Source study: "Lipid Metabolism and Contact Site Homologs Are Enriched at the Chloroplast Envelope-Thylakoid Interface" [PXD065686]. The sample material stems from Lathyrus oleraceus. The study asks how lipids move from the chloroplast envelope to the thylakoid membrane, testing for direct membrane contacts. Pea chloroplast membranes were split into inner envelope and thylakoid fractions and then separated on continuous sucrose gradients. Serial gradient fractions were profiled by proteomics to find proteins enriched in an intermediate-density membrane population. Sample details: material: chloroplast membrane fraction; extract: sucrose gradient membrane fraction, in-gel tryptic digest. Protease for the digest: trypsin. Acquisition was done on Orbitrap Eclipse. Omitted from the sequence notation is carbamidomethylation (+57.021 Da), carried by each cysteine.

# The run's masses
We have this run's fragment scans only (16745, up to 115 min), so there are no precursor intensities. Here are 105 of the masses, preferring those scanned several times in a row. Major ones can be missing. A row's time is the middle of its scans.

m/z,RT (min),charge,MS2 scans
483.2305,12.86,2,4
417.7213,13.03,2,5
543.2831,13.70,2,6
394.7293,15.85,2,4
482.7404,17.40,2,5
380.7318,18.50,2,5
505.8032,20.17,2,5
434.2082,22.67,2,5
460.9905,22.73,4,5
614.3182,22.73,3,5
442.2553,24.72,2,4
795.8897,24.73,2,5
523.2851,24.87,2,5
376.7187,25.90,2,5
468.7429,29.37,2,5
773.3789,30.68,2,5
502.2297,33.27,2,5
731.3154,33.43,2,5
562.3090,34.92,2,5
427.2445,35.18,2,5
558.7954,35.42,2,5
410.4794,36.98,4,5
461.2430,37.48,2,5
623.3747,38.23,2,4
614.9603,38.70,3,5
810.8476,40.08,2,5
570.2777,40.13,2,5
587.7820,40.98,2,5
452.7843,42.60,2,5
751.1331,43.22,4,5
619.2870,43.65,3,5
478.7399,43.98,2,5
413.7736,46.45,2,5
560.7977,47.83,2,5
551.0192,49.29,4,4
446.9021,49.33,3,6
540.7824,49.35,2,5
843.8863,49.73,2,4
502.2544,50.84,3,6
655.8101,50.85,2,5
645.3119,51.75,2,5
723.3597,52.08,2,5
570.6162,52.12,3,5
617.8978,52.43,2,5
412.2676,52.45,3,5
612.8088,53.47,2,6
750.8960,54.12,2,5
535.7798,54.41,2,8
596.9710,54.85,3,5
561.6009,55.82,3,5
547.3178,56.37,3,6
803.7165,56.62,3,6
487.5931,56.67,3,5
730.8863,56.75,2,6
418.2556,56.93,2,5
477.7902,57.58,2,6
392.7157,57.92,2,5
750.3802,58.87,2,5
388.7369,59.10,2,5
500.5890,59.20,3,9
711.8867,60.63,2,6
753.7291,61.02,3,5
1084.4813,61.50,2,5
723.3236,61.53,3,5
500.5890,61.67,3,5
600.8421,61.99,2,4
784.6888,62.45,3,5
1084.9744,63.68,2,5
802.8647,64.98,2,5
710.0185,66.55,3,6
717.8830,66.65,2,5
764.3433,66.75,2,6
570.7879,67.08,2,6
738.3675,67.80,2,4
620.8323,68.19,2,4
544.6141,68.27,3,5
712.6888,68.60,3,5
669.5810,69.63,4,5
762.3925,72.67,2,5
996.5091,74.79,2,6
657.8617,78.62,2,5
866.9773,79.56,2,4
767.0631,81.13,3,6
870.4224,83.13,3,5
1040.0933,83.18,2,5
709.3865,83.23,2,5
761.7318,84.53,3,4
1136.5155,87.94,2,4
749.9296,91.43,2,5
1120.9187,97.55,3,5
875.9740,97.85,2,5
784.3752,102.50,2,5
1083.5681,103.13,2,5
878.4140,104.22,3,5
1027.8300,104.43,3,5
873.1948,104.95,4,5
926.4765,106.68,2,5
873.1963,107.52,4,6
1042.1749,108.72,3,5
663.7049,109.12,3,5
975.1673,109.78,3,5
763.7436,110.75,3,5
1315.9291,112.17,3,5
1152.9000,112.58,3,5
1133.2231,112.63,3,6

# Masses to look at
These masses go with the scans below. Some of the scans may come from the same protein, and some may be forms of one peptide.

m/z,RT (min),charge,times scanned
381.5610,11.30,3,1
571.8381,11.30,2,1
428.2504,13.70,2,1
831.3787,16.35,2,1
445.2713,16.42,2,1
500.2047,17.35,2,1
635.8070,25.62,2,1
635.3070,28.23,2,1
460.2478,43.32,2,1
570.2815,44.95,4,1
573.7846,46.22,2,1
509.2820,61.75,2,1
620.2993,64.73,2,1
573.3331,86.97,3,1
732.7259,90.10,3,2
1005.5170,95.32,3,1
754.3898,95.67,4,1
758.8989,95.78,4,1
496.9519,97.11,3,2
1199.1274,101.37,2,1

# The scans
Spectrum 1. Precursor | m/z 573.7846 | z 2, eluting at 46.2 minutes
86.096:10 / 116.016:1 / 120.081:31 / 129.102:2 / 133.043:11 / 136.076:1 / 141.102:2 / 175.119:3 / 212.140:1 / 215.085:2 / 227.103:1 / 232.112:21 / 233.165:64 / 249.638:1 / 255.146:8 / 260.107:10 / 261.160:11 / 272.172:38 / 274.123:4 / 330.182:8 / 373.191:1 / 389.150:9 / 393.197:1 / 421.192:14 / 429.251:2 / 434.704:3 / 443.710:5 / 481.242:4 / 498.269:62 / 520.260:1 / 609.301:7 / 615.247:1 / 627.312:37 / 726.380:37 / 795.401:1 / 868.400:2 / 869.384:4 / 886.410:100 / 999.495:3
Matched peaks: y1 (175.119) | y2 (272.172) | y4 (498.269) | y4²⁺ (249.638) | y5 (627.312) | y6 (726.380) | y7 (886.410) | y7²⁺ (443.710) | y8 (999.495) | b2 (261.160) | b3 (421.192) | b4 (520.260) | y2-NH3 (255.146) | y4-NH3 (481.242) | y5-H2O (609.301) | y7-H2O (868.400) | y7-NH3 (869.384) | y7-H2O²⁺ (434.704) | a2 (233.165) | a3 (393.197) | int. EP (227.103) | int. CV-CO (232.112) | int. CV (260.107) | int. IC (274.123) | int. ICV (373.191) | int. CVE (389.150) | immonium L/I (86.096) | immonium F (120.081) | immonium C(cam) (133.043)
ID: FICVEPEPR
Probability correct: 99%
Next best: none
From: Large ribosomal subunit protein uL13c (KIW84_044098, A0A9D4XGX6)

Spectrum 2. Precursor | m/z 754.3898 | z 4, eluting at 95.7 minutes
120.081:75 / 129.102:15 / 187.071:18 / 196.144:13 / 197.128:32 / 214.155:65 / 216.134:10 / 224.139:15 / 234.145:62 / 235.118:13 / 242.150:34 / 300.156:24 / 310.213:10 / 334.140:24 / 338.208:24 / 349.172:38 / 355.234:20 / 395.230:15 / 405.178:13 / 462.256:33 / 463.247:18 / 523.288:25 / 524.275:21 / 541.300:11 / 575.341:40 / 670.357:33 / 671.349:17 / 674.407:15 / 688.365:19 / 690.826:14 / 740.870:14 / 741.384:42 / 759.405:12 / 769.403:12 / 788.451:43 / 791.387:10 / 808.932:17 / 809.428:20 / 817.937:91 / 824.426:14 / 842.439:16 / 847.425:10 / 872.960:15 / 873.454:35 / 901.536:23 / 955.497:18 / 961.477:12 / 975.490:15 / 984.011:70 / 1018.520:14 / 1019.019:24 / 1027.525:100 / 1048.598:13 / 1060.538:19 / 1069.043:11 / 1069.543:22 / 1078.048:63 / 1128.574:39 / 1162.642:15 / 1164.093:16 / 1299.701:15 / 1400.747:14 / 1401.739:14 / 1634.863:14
Matched peaks: y2 (234.145) | y3 (349.172) | y4 (462.256) | y5 (575.341) | y6 (674.407) | y7 (788.451) | y8 (901.536) | y9 (1048.598) | y10 (1162.642) | y11 (1299.701) | y12 (1400.747) | y13²⁺ (769.403) | y14 (1634.863) | y14²⁺ (817.937) | y16²⁺ (955.497) | y17²⁺ (984.011) | y18²⁺ (1027.525) | y19²⁺ (1078.048) | y20²⁺ (1128.574) | y21²⁺ (1164.093) | b2 (242.150) | b3 (355.234) | b5 (541.300) | b6 (688.365) | b7 (759.405) | y1-H2O (129.102) | y2-H2O (216.134) | y14-H2O²⁺ (808.932) | y14-NH3²⁺ (809.428) | y15-H2O²⁺ (872.960) | y15-NH3²⁺ (873.454) | y17-NH3²⁺ (975.490) | y18-H2O²⁺ (1018.520) | y18-NH3²⁺ (1019.019) | y19-H2O²⁺ (1069.043) | y19-NH3²⁺ (1069.543) | b2-H2O (224.139) | b3-NH3 (338.208) | b4-NH3 (395.230) | b5-H2O (523.288) | b5-NH3 (524.275) | b6-H2O (670.357) | b8-H2O (842.439) | a2 (214.155) | int. GE (187.071) | int. PH (235.118) | int. IGE (300.156) | int. GEF (334.140) | int. GEFA (405.178) | immonium F (120.081) | y12 isotope (1401.739)
ID: QLIGEFATTSGFQPHTHNFLNVLIDSK
Probability correct: 99%
Next best: none
From: ATP synthase delta chain, chloroplastic (ATPD, Q02758)

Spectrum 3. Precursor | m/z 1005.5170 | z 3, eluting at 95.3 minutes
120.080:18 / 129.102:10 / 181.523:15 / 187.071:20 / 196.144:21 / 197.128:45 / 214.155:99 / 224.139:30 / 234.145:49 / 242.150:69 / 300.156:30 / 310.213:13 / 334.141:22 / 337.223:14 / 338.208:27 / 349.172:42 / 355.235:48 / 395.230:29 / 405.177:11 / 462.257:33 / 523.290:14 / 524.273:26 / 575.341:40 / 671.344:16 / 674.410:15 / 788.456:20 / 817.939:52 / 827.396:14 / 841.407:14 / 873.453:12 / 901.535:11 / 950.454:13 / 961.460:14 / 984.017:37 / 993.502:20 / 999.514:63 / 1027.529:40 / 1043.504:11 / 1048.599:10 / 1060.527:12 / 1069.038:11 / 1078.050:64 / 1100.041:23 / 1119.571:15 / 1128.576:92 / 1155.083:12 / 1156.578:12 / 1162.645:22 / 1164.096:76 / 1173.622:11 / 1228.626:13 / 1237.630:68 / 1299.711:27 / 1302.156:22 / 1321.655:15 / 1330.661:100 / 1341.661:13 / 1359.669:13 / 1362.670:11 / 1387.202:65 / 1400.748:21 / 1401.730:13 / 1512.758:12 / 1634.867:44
Same neutral mass as scan 2, at another charge and at about the same time. Shared peaks include scan 2's y12, y14, y14²⁺, y17²⁺, y18²⁺, y19²⁺, y20²⁺ and y21²⁺.
Matched peaks: y2 (234.145) | y3 (349.172) | y4 (462.257) | y5 (575.341) | y6 (674.410) | y7 (788.456) | y8 (901.535) | y9 (1048.599) | y10 (1162.645) | y11 (1299.711) | y12 (1400.748) | y14 (1634.867) | y14²⁺ (817.939) | y17²⁺ (984.017) | y18²⁺ (1027.529) | y19²⁺ (1078.050) | y20²⁺ (1128.576) | y21²⁺ (1164.096) | y22²⁺ (1237.630) | y23²⁺ (1302.156) | y24²⁺ (1330.661) | y25²⁺ (1387.202) | b2 (242.150) | b3 (355.235) | y1-H2O (129.102) | y15-NH3²⁺ (873.453) | y19-H2O²⁺ (1069.038) | y20-H2O²⁺ (1119.571) | y21-H2O²⁺ (1155.083) | y22-H2O²⁺ (1228.626) | y24-H2O²⁺ (1321.655) | b2-H2O (224.139) | b3-H2O (337.223) | b3-NH3 (338.208) | b4-NH3 (395.230) | b5-H2O (523.290) | b5-NH3 (524.273) | b6-NH3 (671.344) | b13-H2O (1362.670) | a2 (214.155) | precursor-H2O³⁺ (999.514) | int. GE (187.071) | int. IGE (300.156) | int. GEF (334.141) | int. GEFA (405.177) | immonium F (120.080)
ID: QLIGEFATTSGFQPHTHNFLNVLIDSK
Probability correct: 99%
Next best: none
From: ATP synthase delta chain, chloroplastic (ATPD, Q02758)

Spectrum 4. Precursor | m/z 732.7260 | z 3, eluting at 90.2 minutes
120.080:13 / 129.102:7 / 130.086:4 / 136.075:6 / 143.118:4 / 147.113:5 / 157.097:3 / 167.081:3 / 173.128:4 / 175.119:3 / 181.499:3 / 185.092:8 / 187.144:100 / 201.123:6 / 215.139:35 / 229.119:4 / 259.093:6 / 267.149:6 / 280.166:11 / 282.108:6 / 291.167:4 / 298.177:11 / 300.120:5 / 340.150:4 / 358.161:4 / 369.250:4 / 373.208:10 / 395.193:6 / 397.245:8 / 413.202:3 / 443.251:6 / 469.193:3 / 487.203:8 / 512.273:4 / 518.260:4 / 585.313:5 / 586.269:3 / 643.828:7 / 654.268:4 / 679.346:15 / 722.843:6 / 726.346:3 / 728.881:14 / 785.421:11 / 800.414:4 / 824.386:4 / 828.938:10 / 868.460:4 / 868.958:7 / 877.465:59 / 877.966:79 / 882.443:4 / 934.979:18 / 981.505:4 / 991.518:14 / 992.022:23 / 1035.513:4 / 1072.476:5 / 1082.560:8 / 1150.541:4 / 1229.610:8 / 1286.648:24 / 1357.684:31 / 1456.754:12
Matched peaks: y1 (147.113) | y3 (291.167) | y7 (726.346) | y8 (882.443) | y9 (981.505) | y10 (1082.560) | y12 (1286.648) | y12²⁺ (643.828) | y13 (1357.684) | y13²⁺ (679.346) | y14 (1456.754) | y14²⁺ (728.881) | y15²⁺ (785.421) | y16²⁺ (828.938) | y17²⁺ (877.465) | y18²⁺ (934.979) | y19²⁺ (991.518) | b2 (215.139) | b4 (443.251) | y1-H2O (129.102) | y1-NH3 (130.086) | y17-H2O²⁺ (868.460) | y17-NH3²⁺ (868.958) | a2 (187.144) | int. PS-CO (157.097) | int. PS-H2O (167.081) | int. SL-CO (173.128) | int. PS (185.092) | int. SL (201.123) | int. LD (229.119) | int. PSL-H2O (280.166) | int. DPS-H2O (282.108) | int. PSL (298.177) | int. DPS (300.120) | int. PSLV (397.245) | int. LDPS (413.202) | immonium F (120.080) | immonium Y (136.075) | y17²⁺ isotope (877.966) | y19²⁺ isotope (992.022)
ID: TLLDPSLVAGFTVRYGNTGSK
Probability correct: 99%
Next best: none
From: ATP synthase delta chain, chloroplastic (ATPD, Q02758)

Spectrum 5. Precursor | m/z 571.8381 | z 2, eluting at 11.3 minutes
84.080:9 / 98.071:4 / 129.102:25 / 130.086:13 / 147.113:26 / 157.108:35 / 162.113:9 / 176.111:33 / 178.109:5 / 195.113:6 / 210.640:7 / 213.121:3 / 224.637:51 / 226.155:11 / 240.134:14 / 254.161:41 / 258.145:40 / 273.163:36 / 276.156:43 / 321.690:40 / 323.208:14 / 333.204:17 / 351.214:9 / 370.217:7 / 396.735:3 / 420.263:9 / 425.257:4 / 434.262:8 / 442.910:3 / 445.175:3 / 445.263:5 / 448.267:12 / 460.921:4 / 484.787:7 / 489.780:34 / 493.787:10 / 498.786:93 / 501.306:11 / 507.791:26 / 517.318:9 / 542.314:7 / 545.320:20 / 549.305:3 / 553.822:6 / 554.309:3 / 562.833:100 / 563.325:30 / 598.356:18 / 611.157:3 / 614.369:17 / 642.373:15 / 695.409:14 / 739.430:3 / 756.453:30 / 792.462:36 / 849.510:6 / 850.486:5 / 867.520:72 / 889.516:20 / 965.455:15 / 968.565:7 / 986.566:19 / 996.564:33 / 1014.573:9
Matched peaks: y1 (147.113) | y2 (276.156) | y4 (501.306) | y5 (598.356) | y6 (695.409) | y7 (792.462) | y7²⁺ (396.735) | y8 (889.516) | y8²⁺ (445.263) | y9 (986.566) | y9²⁺ (493.787) | b2 (254.161) | b3 (351.214) | b4 (448.267) | b5 (545.320) | b5²⁺ (273.163) | b6 (642.373) | b6²⁺ (321.690) | b7 (739.430) | b7²⁺ (370.217) | b8 (867.520) | b8²⁺ (434.262) | b9 (996.564) | b9²⁺ (498.786) | y1-H2O (129.102) | y1-NH3 (130.086) | y2-H2O (258.145) | y9-H2O (968.565) | y9-H2O²⁺ (484.787) | b3-H2O (333.204) | b8-H2O (849.510) | b8-H2O²⁺ (425.257) | b9-H2O²⁺ (489.780) | precursor-H2O²⁺ (562.833) | precursor-NH3²⁺ (563.325) | int. PP (195.113) | int. PK (226.155) | int. PPK (323.208) | int. PPPK (420.263) | int. PPPPK (517.318) | int. PPPKE (549.305) | int. PPPPPK (614.369) | immonium K-NH3 (84.080)
ID: RPPPPPPKEK
Probability correct: 99%
Next best: none
From: Uncharacterized protein (KIW84_073092, A0A9D4ZWU9)

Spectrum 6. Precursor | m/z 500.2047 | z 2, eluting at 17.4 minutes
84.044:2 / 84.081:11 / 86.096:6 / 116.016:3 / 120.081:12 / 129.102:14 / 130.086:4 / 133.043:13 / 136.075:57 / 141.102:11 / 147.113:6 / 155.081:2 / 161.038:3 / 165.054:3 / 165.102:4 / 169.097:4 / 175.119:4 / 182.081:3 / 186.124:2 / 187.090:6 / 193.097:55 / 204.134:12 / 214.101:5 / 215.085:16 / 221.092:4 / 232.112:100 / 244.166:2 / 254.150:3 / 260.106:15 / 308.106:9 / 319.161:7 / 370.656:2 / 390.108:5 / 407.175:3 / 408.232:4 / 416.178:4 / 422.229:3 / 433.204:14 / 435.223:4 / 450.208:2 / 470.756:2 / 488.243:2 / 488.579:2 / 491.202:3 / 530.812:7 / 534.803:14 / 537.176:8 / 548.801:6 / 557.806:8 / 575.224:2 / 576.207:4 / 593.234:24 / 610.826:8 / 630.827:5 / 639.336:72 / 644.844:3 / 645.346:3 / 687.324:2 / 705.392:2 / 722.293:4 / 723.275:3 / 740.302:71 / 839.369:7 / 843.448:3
Matched peaks: y1 (147.113) | y2 (204.134) | y3 (319.161) | y4 (433.204) | y5 (593.234) | y6 (740.302) | y6²⁺ (370.656) | y7 (839.369) | b2 (260.106) | b3 (407.175) | y1-H2O (129.102) | y1-NH3 (130.086) | y2-H2O (186.124) | y4-NH3 (416.178) | y5-H2O (575.224) | y5-NH3 (576.207) | y6-H2O (722.293) | y6-NH3 (723.275) | a1 (133.043) | a2 (232.112) | precursor-H2O²⁺ (491.202) | int. FC (308.106) | int. CND (390.108) | int. FCND (537.176) | immonium K-NH3 (84.081) | immonium F (120.081)
ID: CVFCNDGK
Probability correct: 99%
Next best: none
From: Uncharacterized protein (KIW84_020773, A0A9D4Y6F3)

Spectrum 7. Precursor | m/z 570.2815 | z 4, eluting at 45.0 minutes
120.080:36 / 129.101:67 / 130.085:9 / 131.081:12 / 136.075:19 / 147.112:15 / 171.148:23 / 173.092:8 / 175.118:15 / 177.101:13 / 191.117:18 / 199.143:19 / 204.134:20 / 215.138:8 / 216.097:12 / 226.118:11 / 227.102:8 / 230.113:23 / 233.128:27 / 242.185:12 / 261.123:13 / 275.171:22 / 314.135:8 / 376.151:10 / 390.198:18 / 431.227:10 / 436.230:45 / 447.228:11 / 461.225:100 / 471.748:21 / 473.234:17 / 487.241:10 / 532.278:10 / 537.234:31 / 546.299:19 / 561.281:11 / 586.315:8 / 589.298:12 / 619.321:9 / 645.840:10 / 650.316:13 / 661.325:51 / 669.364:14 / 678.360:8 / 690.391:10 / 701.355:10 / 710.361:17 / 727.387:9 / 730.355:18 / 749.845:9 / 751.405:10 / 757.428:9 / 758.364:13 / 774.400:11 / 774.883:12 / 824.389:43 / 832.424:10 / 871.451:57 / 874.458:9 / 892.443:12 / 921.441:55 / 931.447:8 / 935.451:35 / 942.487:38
Matched peaks: y1 (147.112) | y2 (204.134) | y3 (275.171) | y4 (390.198) | y5 (537.234) | y6 (650.316) | y9 (935.451) | y10²⁺ (532.278) | y11²⁺ (589.298) | y12²⁺ (645.840) | y13²⁺ (710.361) | y14²⁺ (774.883) | b2 (242.185) | b6 (730.355) | b13²⁺ (758.364) | b15²⁺ (871.451) | y1-H2O (129.101) | y1-NH3 (130.085) | y5-CH4SO (473.234) | y13-CH4SO²⁺ (678.360) | y13-H2O²⁺ (701.355) | b13-NH3²⁺ (749.845) | int. LM[Oxidation]D (376.151)
ID: LKAECQEELNKGDLLM[Oxidation]DAGK
Probability correct: 99%
Next best: none
From: Uncharacterized protein (KIW84_074231, A0A9D4VT82)

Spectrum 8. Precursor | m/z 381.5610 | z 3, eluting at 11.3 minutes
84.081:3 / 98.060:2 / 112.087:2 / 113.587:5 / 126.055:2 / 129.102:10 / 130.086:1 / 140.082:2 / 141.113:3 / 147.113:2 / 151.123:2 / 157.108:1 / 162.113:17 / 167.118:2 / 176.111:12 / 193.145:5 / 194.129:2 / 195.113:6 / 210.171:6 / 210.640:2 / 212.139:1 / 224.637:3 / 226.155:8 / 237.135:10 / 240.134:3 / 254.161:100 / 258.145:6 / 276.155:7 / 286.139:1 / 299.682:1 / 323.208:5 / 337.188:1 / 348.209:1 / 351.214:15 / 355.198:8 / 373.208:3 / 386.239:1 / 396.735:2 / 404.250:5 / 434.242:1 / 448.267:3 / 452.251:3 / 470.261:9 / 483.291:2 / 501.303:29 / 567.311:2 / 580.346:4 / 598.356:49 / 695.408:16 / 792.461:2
The same neutral mass as scan 5, in a different charge state and at about the same time. The peaks in common include scan 5's b4, y1, y2, y4, y5, y6, y7 and y7²⁺.
Matched peaks: y1 (147.113) | y2 (276.155) | y3 (404.250) | y4 (501.303) | y5 (598.356) | y5²⁺ (299.682) | y6 (695.408) | y6²⁺ (348.209) | y7 (792.461) | y7²⁺ (396.735) | b2 (254.161) | b3 (351.214) | b3²⁺ (176.111) | b4 (448.267) | b4²⁺ (224.637) | y1-H2O (129.102) | y1-NH3 (130.086) | y2-H2O (258.145) | y3-H2O (386.239) | y4-H2O (483.291) | y5-H2O (580.346) | b2-NH3 (237.135) | int. PP-CO (167.118) | int. PP (195.113) | int. PK (226.155) | int. PPK (323.208) | int. PKE-H2O (337.188) | int. PKE (355.198) | int. PPKE (452.251) | immonium K-NH3 (84.081) | immonium R-NH3 (112.087)
ID: RPPPPPPKEK
Probability correct: 99%
Next best: none
From: Uncharacterized protein (KIW84_073092, A0A9D4ZWU9)

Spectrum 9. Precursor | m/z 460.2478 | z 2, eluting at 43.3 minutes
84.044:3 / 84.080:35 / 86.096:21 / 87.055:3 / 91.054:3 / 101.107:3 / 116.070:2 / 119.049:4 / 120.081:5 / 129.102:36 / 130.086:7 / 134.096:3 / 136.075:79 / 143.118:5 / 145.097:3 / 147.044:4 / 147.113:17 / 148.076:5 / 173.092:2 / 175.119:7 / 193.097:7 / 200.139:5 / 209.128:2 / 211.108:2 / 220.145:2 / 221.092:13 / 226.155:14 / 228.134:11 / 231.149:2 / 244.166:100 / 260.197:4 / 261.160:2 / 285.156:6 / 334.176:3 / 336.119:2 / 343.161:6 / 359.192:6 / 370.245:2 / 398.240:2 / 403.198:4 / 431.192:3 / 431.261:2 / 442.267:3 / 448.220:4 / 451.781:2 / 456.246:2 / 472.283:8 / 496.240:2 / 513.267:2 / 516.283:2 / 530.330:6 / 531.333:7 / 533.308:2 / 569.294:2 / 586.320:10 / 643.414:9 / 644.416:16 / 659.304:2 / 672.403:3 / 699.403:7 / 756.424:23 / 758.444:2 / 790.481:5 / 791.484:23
Matched peaks: y1 (147.113) | y2 (244.166) | y3 (359.192) | y5 (586.320) | y6 (699.403) | y7 (756.424) | b2 (221.092) | b3 (334.176) | b4 (448.220) | y1-H2O (129.102) | y1-NH3 (130.086) | y2-H2O (226.155) | y5-NH3 (569.294) | b4-NH3 (431.192) | b6-NH3 (659.304) | a2 (193.097) | int. LN-CO (200.139) | int. LN (228.134) | int. GLN (285.156) | int. NID (343.161) | int. GLNI (398.240) | int. LNID (456.246) | immonium K-NH3 (84.080) | immonium L/I (86.096) | immonium N (87.055) | immonium K (101.107) | immonium Y (136.075)
ID: YGLNIDPK
Probability correct: 99%
Next best: none
From: Uncharacterized protein (KIW84_074231, A0A9D4VT82)

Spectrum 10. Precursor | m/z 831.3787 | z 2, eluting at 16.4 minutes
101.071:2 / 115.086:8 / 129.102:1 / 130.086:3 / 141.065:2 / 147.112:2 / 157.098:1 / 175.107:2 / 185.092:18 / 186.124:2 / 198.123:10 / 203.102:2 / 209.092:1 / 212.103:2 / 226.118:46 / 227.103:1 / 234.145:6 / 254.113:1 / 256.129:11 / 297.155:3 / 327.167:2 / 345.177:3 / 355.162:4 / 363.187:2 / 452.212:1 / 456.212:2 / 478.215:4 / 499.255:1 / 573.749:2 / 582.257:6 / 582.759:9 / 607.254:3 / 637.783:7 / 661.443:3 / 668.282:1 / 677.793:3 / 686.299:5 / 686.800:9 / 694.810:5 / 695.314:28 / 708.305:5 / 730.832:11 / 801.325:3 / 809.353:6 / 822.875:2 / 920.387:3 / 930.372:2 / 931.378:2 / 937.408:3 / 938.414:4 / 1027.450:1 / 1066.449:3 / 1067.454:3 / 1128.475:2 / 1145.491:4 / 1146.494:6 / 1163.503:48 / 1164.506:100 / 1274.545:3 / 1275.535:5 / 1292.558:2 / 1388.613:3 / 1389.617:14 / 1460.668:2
Matched peaks: y1 (147.112) | y2 (234.145) | y3 (363.187) | y4 (478.215) | y5 (607.254) | y6 (708.305) | y7 (809.353) | y8 (937.408) | y9 (1066.449) | y10 (1163.503) | y10²⁺ (582.257) | y12 (1388.613) | y12²⁺ (694.810) | b2 (203.102) | b5 (499.255) | y1-H2O (129.102) | y1-NH3 (130.086) | y3-H2O (345.177) | y8-NH3 (920.387) | y10-H2O (1145.491) | y10-NH3²⁺ (573.749) | y11-NH3 (1274.545) | y12-NH3²⁺ (686.299) | b2-H2O (185.092) | b3-H2O (256.129) | a2 (175.107) | precursor-NH3²⁺ (822.875) | int. APQ (297.155) | int. QPE (355.162) | int. PQPE (452.212) | immonium Q (101.071) | y12-NH3²⁺ isotope (686.800) | y9 isotope (1067.454)
ID: TTAPQPEQTTEDESK
Probability correct: 99%
Next best: none
From: Uncharacterized protein (KIW84_074231, A0A9D4VT82)

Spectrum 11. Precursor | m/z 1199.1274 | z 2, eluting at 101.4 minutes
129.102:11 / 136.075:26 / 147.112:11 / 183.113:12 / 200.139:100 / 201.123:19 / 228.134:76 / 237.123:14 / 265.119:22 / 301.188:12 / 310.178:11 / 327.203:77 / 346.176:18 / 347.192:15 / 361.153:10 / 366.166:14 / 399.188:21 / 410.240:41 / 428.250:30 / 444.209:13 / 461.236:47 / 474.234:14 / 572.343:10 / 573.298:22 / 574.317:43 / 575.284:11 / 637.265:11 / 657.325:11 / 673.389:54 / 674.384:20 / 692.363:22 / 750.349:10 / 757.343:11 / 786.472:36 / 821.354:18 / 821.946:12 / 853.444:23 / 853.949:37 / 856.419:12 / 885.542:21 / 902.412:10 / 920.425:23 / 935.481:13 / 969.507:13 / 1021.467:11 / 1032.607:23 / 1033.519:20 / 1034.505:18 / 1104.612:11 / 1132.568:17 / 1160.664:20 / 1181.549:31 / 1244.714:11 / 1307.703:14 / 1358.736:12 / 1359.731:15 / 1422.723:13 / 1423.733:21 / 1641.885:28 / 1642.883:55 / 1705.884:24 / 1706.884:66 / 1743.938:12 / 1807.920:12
Matched peaks: y1 (147.112) | y3 (347.192) | y4 (461.236) | y5 (574.317) | y6 (673.389) | y7 (786.472) | y8 (885.542) | y9 (1032.607) | y11 (1160.664) | y12 (1307.703) | y13 (1422.723) | y16 (1705.884) | y16²⁺ (853.444) | b2 (228.134) | b3 (327.203) | b4 (428.250) | b6 (692.363) | y1-H2O (129.102) | y4-NH3 (444.209) | y13-CH4SO (1358.736) | y16-CH4SO (1641.885) | b3-NH3 (310.178) | b4-H2O (410.240) | b5-H2O (573.298) | a2 (200.139) | int. VT-H2O (183.113) | int. VT (201.123) | int. TY-CO (237.123) | int. TY (265.119) | int. TYT (366.166) | int. PSVD (399.188) | immonium Y (136.075) | y16²⁺ isotope (853.949) | y13-CH4SO isotope (1359.731) | y13 isotope (1423.733) | y16-CH4SO isotope (1642.883)
ID: NLVTYTPSVDM[Oxidation]GAFVIVINAEK
Probability correct: 99%
Next best: none
From: Large ribosomal subunit protein uL13c (KIW84_044098, A0A9D4XGX6)

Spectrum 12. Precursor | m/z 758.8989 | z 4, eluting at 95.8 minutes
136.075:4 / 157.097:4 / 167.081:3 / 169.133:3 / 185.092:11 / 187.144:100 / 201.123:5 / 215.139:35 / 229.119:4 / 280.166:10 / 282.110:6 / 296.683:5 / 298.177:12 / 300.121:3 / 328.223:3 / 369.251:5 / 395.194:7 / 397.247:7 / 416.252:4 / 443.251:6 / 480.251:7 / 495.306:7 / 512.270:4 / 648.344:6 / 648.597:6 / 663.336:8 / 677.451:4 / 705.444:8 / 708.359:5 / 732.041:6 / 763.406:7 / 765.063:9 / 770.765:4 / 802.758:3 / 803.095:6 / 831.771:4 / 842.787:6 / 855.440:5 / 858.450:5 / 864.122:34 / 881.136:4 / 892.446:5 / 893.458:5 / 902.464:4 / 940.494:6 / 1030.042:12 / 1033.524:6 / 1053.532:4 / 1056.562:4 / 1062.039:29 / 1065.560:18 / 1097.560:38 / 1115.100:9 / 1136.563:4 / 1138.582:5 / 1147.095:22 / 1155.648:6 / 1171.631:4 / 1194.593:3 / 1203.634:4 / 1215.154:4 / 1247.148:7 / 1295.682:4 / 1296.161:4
Relative to scan 4, the neutral mass is about 836.41 Da heavier. Shared peaks include scan 4's b2 and b4. Shifted by that mass, divided by the ion's charge: that scan's y12²⁺ to 1062.039 (y19²⁺ here), y13²⁺ to 1097.560 (y20²⁺ here), y14²⁺ to 1147.095 (y21²⁺ here), y15²⁺ to 1203.634 (y22²⁺ here), y16²⁺ to 1247.148 (y23²⁺ here).
Matched peaks: y4 (480.251) | y6 (708.359) | y7 (855.440) | y18²⁺ (1033.524) | y19²⁺ (1062.039) | y20²⁺ (1097.560) | y20³⁺ (732.041) | y21²⁺ (1147.095) | y21³⁺ (765.063) | y22²⁺ (1203.634) | y22³⁺ (802.758) | y23²⁺ (1247.148) | y23³⁺ (831.771) | y24²⁺ (1295.682) | y24³⁺ (864.122) | y25³⁺ (902.464) | b2 (215.139) | b3 (328.223) | b4 (443.251) | y4-CH4SO (416.252) | y9-NH3 (1053.532) | y12-NH3²⁺ (663.336) | y19-CH4SO²⁺ (1030.042) | y20-CH4SO²⁺ (1065.560) | y21-CH4SO²⁺ (1115.100) | y21-NH3²⁺ (1138.582) | y22-CH4SO²⁺ (1171.631) | y23-CH4SO²⁺ (1215.154) | a2 (187.144) | int. PS-CO (157.097) | int. PS-H2O (167.081) | int. PS (185.092) | int. SL (201.123) | int. LD (229.119) | int. PSL-H2O (280.166) | int. DPS-H2O (282.110) | int. PSL (298.177) | int. DPS (300.121) | int. PSLV (397.247) | immonium Y (136.075) | y22³⁺ isotope (803.095)
ID: TLLDPSLVAGFTVRYGNTGSKFIDM[Oxidation]SVK
Probability correct: 90%
Next best: none
From: ATP synthase delta chain, chloroplastic (ATPD, Q02758)

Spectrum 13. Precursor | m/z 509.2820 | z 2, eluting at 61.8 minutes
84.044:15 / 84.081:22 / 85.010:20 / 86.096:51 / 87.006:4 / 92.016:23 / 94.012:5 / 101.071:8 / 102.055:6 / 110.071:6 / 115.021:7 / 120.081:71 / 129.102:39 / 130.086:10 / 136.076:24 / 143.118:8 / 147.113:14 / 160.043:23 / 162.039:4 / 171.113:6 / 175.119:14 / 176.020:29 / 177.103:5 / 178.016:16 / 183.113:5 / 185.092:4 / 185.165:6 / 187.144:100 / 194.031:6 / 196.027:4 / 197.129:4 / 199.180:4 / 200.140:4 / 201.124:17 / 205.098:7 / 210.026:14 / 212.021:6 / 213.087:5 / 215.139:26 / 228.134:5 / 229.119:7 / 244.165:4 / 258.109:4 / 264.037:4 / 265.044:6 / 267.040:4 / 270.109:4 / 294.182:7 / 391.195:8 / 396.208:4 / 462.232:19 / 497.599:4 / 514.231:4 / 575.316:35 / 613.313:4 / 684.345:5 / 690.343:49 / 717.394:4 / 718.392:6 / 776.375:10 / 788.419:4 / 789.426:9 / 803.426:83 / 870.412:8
Matched peaks: y1 (175.119) | y3 (391.195) | y4 (462.232) | y5 (575.316) | y6 (690.343) | y7 (803.426) | b2 (215.139) | b2-H2O (197.129) | a2 (187.144) | int. LD-CO (201.124) | int. LD (229.119) | immonium E-H2O (84.044) | immonium L/I (86.096) | immonium E (102.055)
ID: TLLDLASER
Probability correct: 99%
Next best: none
From: ATP-grasp domain-containing protein (KIW84_034043, A0A9D4Y2F6)

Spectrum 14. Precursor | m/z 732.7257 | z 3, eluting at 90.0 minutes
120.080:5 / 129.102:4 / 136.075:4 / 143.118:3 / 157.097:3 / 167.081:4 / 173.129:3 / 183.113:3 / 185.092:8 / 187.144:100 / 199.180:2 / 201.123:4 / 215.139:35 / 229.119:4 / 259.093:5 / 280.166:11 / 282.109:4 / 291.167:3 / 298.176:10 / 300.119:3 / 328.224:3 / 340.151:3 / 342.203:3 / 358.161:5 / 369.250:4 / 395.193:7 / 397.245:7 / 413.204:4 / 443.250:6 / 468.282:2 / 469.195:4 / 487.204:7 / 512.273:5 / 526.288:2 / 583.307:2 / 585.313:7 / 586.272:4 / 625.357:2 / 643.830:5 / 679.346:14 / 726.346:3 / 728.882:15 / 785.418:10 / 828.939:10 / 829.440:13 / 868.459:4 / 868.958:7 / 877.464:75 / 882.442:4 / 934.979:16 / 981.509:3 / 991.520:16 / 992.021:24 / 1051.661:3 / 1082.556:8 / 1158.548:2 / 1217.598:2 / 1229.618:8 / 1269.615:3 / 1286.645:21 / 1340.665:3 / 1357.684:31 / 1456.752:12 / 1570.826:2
Same precursor as scan 4 and at about the same time. The peaks in common include that scan's y13²⁺, y14, y14²⁺, y15²⁺, y16²⁺, y17²⁺, y18²⁺ and y19²⁺.
Matched peaks: y3 (291.167) | y7 (726.346) | y8 (882.442) | y9 (981.509) | y10 (1082.556) | y11 (1229.618) | y12 (1286.645) | y12²⁺ (643.830) | y13 (1357.684) | y13²⁺ (679.346) | y14 (1456.752) | y14²⁺ (728.882) | y15²⁺ (785.418) | y16²⁺ (828.939) | y17²⁺ (877.464) | y18²⁺ (934.979) | y19²⁺ (991.520) | b2 (215.139) | b3 (328.224) | b4 (443.250) | y1-H2O (129.102) | y12-NH3 (1269.615) | y13-NH3 (1340.665) | y17-H2O²⁺ (868.459) | y17-NH3²⁺ (868.958) | a2 (187.144) | int. PS-CO (157.097) | int. PS-H2O (167.081) | int. SL-CO (173.129) | int. SL-H2O (183.113) | int. PS (185.092) | int. SL (201.123) | int. LD (229.119) | int. PSL-H2O (280.166) | int. DPS-H2O (282.109) | int. PSL (298.176) | int. DPS (300.119) | int. LLD (342.203) | int. PSLV (397.245) | int. LDPS (413.204) | int. PSLVA (468.282) | immonium F (120.080) | immonium Y (136.075) | y16²⁺ isotope (829.440) | y19²⁺ isotope (992.021)
ID: TLLDPSLVAGFTVRYGNTGSK
Probability correct: 99%
Next best: none
From: ATP synthase delta chain, chloroplastic (ATPD, Q02758)

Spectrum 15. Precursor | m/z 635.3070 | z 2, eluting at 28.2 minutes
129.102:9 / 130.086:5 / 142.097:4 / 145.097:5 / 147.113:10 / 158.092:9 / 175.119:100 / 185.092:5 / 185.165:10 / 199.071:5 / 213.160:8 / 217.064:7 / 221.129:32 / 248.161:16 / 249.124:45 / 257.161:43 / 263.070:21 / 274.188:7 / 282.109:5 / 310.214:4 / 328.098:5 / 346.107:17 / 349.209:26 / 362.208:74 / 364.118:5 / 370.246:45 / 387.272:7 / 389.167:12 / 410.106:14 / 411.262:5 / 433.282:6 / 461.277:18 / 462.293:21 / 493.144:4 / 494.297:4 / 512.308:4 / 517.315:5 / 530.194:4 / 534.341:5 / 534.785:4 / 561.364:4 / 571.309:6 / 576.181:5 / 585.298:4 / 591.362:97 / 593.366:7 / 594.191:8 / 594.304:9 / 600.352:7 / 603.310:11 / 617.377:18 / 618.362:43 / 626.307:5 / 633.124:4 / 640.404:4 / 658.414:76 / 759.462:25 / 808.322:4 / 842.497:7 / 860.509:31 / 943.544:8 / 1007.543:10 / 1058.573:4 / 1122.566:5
Matched peaks: y1 (147.113) | y2 (248.161) | y3 (349.209) | y4 (462.293) | y5 (561.364) | y6 (658.414) | y7 (759.462) | y8 (860.509) | y9 (1007.543) | y10 (1122.566) | b2 (263.070) | b3 (410.106) | b7 (808.322) | y1-H2O (129.102) | y1-NH3 (130.086) | y6-H2O (640.404) | y8-H2O (842.497) | y9-CH4SO (943.544) | y10-CH4SO (1058.573) | b2-CH4SO (199.071) | b3-CH4SO (346.107) | b4-H2O (493.144) | b5-H2O (594.191) | precursor-CH4SO²⁺ (603.310) | precursor-H2O²⁺ (626.307) | int. PVL (310.214) | int. DM[Oxidation]T (364.118) | int. TPVL (411.262) | int. PVLTT (512.308)
ID: M[Oxidation]DM[Oxidation]TTPVLTTK
Probability correct: 99%
Next best: none
From: Heme-binding-like protein At3g10130, chloroplastic (KIW84_031328, A0A9D4XRL3)

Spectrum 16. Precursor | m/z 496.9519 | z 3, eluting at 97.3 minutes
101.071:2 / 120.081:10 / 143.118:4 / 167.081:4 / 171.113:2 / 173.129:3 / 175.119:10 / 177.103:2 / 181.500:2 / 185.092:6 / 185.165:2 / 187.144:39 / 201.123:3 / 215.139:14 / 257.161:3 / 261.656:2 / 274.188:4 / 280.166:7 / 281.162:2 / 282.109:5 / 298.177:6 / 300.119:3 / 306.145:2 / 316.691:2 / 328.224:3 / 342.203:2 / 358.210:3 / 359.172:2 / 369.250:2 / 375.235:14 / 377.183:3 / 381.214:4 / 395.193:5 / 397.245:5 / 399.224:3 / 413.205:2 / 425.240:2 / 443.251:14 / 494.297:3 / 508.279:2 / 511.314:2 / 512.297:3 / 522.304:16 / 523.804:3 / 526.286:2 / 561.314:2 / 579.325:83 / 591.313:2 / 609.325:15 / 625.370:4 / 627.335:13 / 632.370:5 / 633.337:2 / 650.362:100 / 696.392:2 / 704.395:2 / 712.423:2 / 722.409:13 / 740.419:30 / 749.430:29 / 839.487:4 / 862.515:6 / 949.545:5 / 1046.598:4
Relative to scan 14, this peptide measures about 707.32 Da lighter. The peaks in common include scan 14's b2, b3 and b4. Shifted by that mass: scan 14's y8 to 175.119 (y1 here), y9 to 274.188 (y2 here), y10 to 375.235 (y3 here), y11 to 522.304 (y4 here), y12 to 579.325 (y5 here).
Matched peaks: y1 (175.119) | y2 (274.188) | y3 (375.235) | y4 (522.304) | y4²⁺ (261.656) | y5 (579.325) | y6 (650.362) | y7 (749.430) | y8 (862.515) | y9 (949.545) | y10 (1046.598) | y10²⁺ (523.804) | b2 (215.139) | b3 (328.224) | b4 (443.251) | b6 (627.335) | b7 (740.419) | b8 (839.487) | y2-NH3 (257.161) | y3-NH3 (358.210) | y5-H2O (561.314) | y5-H2O²⁺ (281.162) | y6-NH3 (633.337) | b4-H2O (425.240) | b6-H2O (609.325) | b7-H2O (722.409) | a2 (187.144) | a7 (712.423) | int. VA-CO (143.118) | int. PS-H2O (167.081) | int. VA (171.113) | int. SL-CO (173.129) | int. PS (185.092) | int. SL (201.123) | int. PSL-H2O (280.166) | int. DPS-H2O (282.109) | int. PSL (298.177) | int. DPS (300.119) | int. GFT (306.145) | int. LLD (342.203) | int. AGFT (377.183) | int. PSLV (397.245) | int. LDPS (413.205) | immonium F (120.081)
ID: TLLDPSLVAGFTVR
Probability correct: 99%
Next best: none
From: ATP synthase delta chain, chloroplastic (ATPD, Q02758)

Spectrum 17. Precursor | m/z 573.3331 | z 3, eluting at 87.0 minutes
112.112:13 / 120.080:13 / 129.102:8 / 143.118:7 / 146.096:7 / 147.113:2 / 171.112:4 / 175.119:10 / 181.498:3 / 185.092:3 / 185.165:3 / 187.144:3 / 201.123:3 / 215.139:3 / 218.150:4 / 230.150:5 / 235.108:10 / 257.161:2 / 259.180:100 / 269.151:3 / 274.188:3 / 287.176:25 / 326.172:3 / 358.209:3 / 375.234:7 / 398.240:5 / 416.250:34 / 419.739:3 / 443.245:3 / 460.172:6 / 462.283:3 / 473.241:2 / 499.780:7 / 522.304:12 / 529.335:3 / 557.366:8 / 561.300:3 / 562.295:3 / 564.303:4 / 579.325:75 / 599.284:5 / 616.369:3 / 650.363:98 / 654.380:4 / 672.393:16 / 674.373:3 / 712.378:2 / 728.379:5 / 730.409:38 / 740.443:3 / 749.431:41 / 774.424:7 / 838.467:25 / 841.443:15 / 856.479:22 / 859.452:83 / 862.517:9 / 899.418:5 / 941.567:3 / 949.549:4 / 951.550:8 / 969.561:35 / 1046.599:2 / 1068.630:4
Against scan 16, this peptide measures about 229.14 Da heavier. The peaks in common include scan 16's y3, y4, y5, y6, y7, y8, y9 and y10. Moved by the same mass: scan 16's b3 to 557.366 (b5 here), b4 to 672.393 (b6 here), b6 to 856.479 (b8 here), b7 to 969.561 (b9 here), b8 to 1068.630 (b10 here).
Matched peaks: y1 (175.119) | y2 (274.188) | y3 (375.234) | y4 (522.304) | y5 (579.325) | y6 (650.363) | y7 (749.431) | y8 (862.517) | y9 (949.549) | y10 (1046.599) | b2 (230.150) | b5 (557.366) | b6 (672.393) | b8 (856.479) | b9 (969.561) | b10 (1068.630) | y2-NH3 (257.161) | y3-NH3 (358.209) | y5-NH3 (562.295) | b6-H2O (654.380) | b8-H2O (838.467) | b8-H2O²⁺ (419.739) | b9-H2O (951.550) | a9 (941.567) | int. VA-CO (143.118) | int. VA (171.112) | int. PS (185.092) | int. TL-CO (187.144) | int. SL (201.123) | int. TL (215.139) | int. LDP (326.172) | immonium F (120.080)
ID: TKTLLDPSLVAGFTVR
Probability correct: 99%
Next best: none
From: ATP synthase delta chain, chloroplastic (ATPD, Q02758)

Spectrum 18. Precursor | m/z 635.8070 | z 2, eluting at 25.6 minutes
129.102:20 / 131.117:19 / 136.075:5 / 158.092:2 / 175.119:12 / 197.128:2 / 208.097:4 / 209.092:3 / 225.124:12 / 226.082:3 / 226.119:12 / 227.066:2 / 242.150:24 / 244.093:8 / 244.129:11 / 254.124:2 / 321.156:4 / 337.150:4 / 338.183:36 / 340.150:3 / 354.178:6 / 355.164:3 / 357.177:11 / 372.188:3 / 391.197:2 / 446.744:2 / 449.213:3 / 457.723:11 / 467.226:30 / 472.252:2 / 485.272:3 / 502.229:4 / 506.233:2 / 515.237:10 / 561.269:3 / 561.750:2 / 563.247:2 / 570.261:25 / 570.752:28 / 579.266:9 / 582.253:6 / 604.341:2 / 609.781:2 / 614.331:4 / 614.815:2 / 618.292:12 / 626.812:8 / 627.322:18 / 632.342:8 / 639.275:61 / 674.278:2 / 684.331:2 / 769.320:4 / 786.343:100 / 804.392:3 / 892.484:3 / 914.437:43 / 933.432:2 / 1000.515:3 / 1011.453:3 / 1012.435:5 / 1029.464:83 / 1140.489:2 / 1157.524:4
Matched peaks: y1 (175.119) | y2 (338.183) | y3 (467.226) | y4 (582.253) | y5 (639.275) | y6 (786.343) | y7 (914.437) | y7²⁺ (457.723) | y8 (1029.464) | y8²⁺ (515.237) | y9 (1157.524) | y9²⁺ (579.266) | b2 (242.150) | b3 (357.177) | b4 (485.272) | b5 (632.342) | b7 (804.392) | b8 (933.432) | y1-NH3 (158.092) | y2-NH3 (321.156) | y3-H2O (449.213) | y6-NH3 (769.320) | y8-H2O (1011.453) | y8-NH3 (1012.435) | y8-H2O²⁺ (506.233) | y9-NH3 (1140.489) | y9-H2O²⁺ (570.261) | y9-NH3²⁺ (570.752) | b2-NH3 (225.124) | b3-NH3 (340.150) | b5-H2O (614.331) | int. QD (244.093) | int. DK (244.129) | int. QDK (372.188) | int. DKF (391.197) | immonium Y (136.075)
ID: LQDKFGDEYR
Probability correct: 99%
Next best: none
From: Zinc metalloprotease egy2 (KIW84_021136, A0A9D4YCN1)

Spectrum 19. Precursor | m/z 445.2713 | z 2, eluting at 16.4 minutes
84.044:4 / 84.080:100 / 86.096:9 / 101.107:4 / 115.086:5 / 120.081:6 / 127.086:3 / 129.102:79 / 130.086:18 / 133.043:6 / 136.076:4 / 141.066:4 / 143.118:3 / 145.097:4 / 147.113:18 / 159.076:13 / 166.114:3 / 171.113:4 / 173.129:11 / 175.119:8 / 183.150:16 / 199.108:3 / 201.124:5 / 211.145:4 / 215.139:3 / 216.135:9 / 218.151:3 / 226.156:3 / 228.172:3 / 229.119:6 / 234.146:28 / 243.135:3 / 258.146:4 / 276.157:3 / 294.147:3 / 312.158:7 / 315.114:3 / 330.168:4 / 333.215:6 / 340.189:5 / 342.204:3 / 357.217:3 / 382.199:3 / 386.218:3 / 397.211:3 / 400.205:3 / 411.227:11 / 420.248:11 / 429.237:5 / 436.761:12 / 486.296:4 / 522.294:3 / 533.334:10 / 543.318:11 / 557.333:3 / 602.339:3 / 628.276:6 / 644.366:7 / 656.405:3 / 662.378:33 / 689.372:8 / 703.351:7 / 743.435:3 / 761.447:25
Matched peaks: y1 (147.113) | y2 (234.146) | y3 (333.215) | y4 (420.248) | y5 (533.334) | y6 (662.378) | y7 (761.447) | b2 (228.172) | b3 (357.217) | b5 (557.333) | b6 (656.405) | b7 (743.435) | y1-H2O (129.102) | y1-NH3 (130.086) | y2-H2O (216.135) | y6-H2O (644.366) | b2-NH3 (211.145) | b3-NH3 (340.189) | a1 (101.107) | precursor-NH3²⁺ (436.761) | int. ELS-H2O (312.158) | int. ELS (330.168) | int. VEL (342.204) | int. VELS (429.237) | immonium E-H2O (84.044) | immonium K-NH3 (84.080) | immonium L/I (86.096)
ID: KVELSVSK
Probability correct: 99%
Next best: none
From: Uncharacterized protein (KIW84_074231, A0A9D4VT82)

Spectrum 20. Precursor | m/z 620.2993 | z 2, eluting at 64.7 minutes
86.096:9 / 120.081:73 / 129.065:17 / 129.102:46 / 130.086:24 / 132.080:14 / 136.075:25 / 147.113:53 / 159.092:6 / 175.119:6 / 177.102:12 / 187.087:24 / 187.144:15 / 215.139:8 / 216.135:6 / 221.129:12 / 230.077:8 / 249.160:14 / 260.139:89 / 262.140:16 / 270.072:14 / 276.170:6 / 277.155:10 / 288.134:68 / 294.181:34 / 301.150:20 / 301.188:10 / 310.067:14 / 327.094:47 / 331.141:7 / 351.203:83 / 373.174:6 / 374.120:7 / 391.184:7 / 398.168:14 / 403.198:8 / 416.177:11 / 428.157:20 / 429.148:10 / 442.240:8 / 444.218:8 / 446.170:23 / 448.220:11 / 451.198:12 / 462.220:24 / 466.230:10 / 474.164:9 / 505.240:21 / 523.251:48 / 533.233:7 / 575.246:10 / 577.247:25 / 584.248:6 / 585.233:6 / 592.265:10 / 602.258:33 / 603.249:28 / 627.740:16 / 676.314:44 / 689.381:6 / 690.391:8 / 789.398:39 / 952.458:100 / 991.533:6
Matched peaks: y1 (147.113) | y2 (262.140) | y3 (391.184) | y4 (462.220) | y5 (577.247) | y6 (676.314) | y7 (789.398) | y8 (952.458) | b2 (288.134) | b3 (451.198) | y1-H2O (129.102) | y1-NH3 (130.086) | y3-H2O (373.174) | a2 (260.139) | immonium L/I (86.096) | immonium Y (136.075) | immonium W (159.092)
ID: TWYIVDAEDK
Probability correct: 99%
Next best: none
From: Large ribosomal subunit protein uL13c (KIW84_044098, A0A9D4XGX6)

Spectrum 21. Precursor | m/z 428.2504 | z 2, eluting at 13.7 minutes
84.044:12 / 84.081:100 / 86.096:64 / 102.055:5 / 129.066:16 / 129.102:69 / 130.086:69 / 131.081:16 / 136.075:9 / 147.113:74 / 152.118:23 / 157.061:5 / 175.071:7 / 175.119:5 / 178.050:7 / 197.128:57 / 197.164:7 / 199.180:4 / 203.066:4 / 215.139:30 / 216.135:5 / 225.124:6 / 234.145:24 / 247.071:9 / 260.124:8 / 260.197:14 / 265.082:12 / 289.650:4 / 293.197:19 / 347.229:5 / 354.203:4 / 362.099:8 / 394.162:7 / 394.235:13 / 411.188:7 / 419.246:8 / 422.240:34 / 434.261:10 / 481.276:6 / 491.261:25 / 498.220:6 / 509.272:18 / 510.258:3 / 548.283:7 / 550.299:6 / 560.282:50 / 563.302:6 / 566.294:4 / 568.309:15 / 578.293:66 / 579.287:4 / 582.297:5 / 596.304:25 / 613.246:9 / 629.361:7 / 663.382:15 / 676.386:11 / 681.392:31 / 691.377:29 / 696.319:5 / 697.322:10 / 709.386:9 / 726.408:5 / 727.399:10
Matched peaks: y1 (147.113) | y2 (234.145) | y3 (347.229) | y4 (434.261) | b4 (422.240) | b5 (509.272) | b7 (709.386) | y1-H2O (129.102) | y1-NH3 (130.086) | y2-H2O (216.135) | b5-H2O (491.261) | b7-H2O (691.377) | a5 (481.276) | a7 (681.392) | precursor-H2O²⁺ (419.246) | int. PPNSLS (596.304) | immonium K-NH3 (84.081) | immonium L/I (86.096)
ID: IPPNSLSK
Probability correct: 95%
Next best: none
From: ATP-grasp domain-containing protein (KIW84_034043, A0A9D4Y2F6)

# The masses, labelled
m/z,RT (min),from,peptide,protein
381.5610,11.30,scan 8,RPPPPPPKEK,Uncharacterized protein (A0A9D4ZWU9)
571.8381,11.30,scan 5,RPPPPPPKEK,Uncharacterized protein (A0A9D4ZWU9)
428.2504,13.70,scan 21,IPPNSLSK,ATP-grasp domain-containing protein (A0A9D4Y2F6)
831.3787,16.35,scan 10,TTAPQPEQTTEDESK,Uncharacterized protein (A0A9D4VT82)
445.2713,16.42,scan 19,KVELSVSK,Uncharacterized protein (A0A9D4VT82)
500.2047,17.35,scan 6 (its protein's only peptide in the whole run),CVFCNDGK,Uncharacterized protein (A0A9D4Y6F3) (rests on one peptide)
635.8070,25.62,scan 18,LQDKFGDEYR,Zinc metalloprotease egy2 (A0A9D4YCN1)
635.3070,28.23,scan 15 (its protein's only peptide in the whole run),M[Oxidation]DM[Oxidation]TTPVLTTK,"Heme-binding-like protein At3g10130, chloroplastic (A0A9D4XRL3) (rests on one peptide)"
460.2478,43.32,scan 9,YGLNIDPK,Uncharacterized protein (A0A9D4VT82)
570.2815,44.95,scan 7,LKAECQEELNKGDLLM[Oxidation]DAGK,Uncharacterized protein (A0A9D4VT82)
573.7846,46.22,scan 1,FICVEPEPR,Large ribosomal subunit protein uL13c (A0A9D4XGX6)
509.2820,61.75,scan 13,TLLDLASER,ATP-grasp domain-containing protein (A0A9D4Y2F6)
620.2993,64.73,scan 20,TWYIVDAEDK,Large ribosomal subunit protein uL13c (A0A9D4XGX6)
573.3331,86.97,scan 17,TKTLLDPSLVAGFTVR,ATPD
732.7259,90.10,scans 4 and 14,TLLDPSLVAGFTVRYGNTGSK,ATPD
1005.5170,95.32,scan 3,QLIGEFATTSGFQPHTHNFLNVLIDSK,ATPD
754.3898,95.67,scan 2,QLIGEFATTSGFQPHTHNFLNVLIDSK,ATPD
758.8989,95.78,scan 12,TLLDPSLVAGFTVRYGNTGSKFIDM[Oxidation]SVK,ATPD
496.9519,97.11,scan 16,TLLDPSLVAGFTVR,ATPD
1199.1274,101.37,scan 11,NLVTYTPSVDM[Oxidation]GAFVIVINAEK,Large ribosomal subunit protein uL13c (A0A9D4XGX6)

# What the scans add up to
- Scans 1, 11 and 20: 3 peptides of Large ribosomal subunit protein uL13c (KIW84_044098, A0A9D4XGX6). These scans cover residues 73-81, 105-114 and 131-152 of its 242 residues.
- Scans 2, 3, 4, 12, 14, 16 and 17: 5 peptides of ATP synthase delta chain, chloroplastic (ATPD, Q02758). These scans cover residues 121-147 and 203-232 of its 251 residues.
- Scans 7, 9, 10 and 19: 4 peptides of Uncharacterized protein (KIW84_074231, A0A9D4VT82). These scans cover residues 152-159, 209-223 and 281-308 of its 452 residues.
- Scans 13 and 21: 2 peptides of ATP-grasp domain-containing protein (KIW84_034043, A0A9D4Y2F6). These scans cover residues 760-767 and 941-949 of its 951 residues.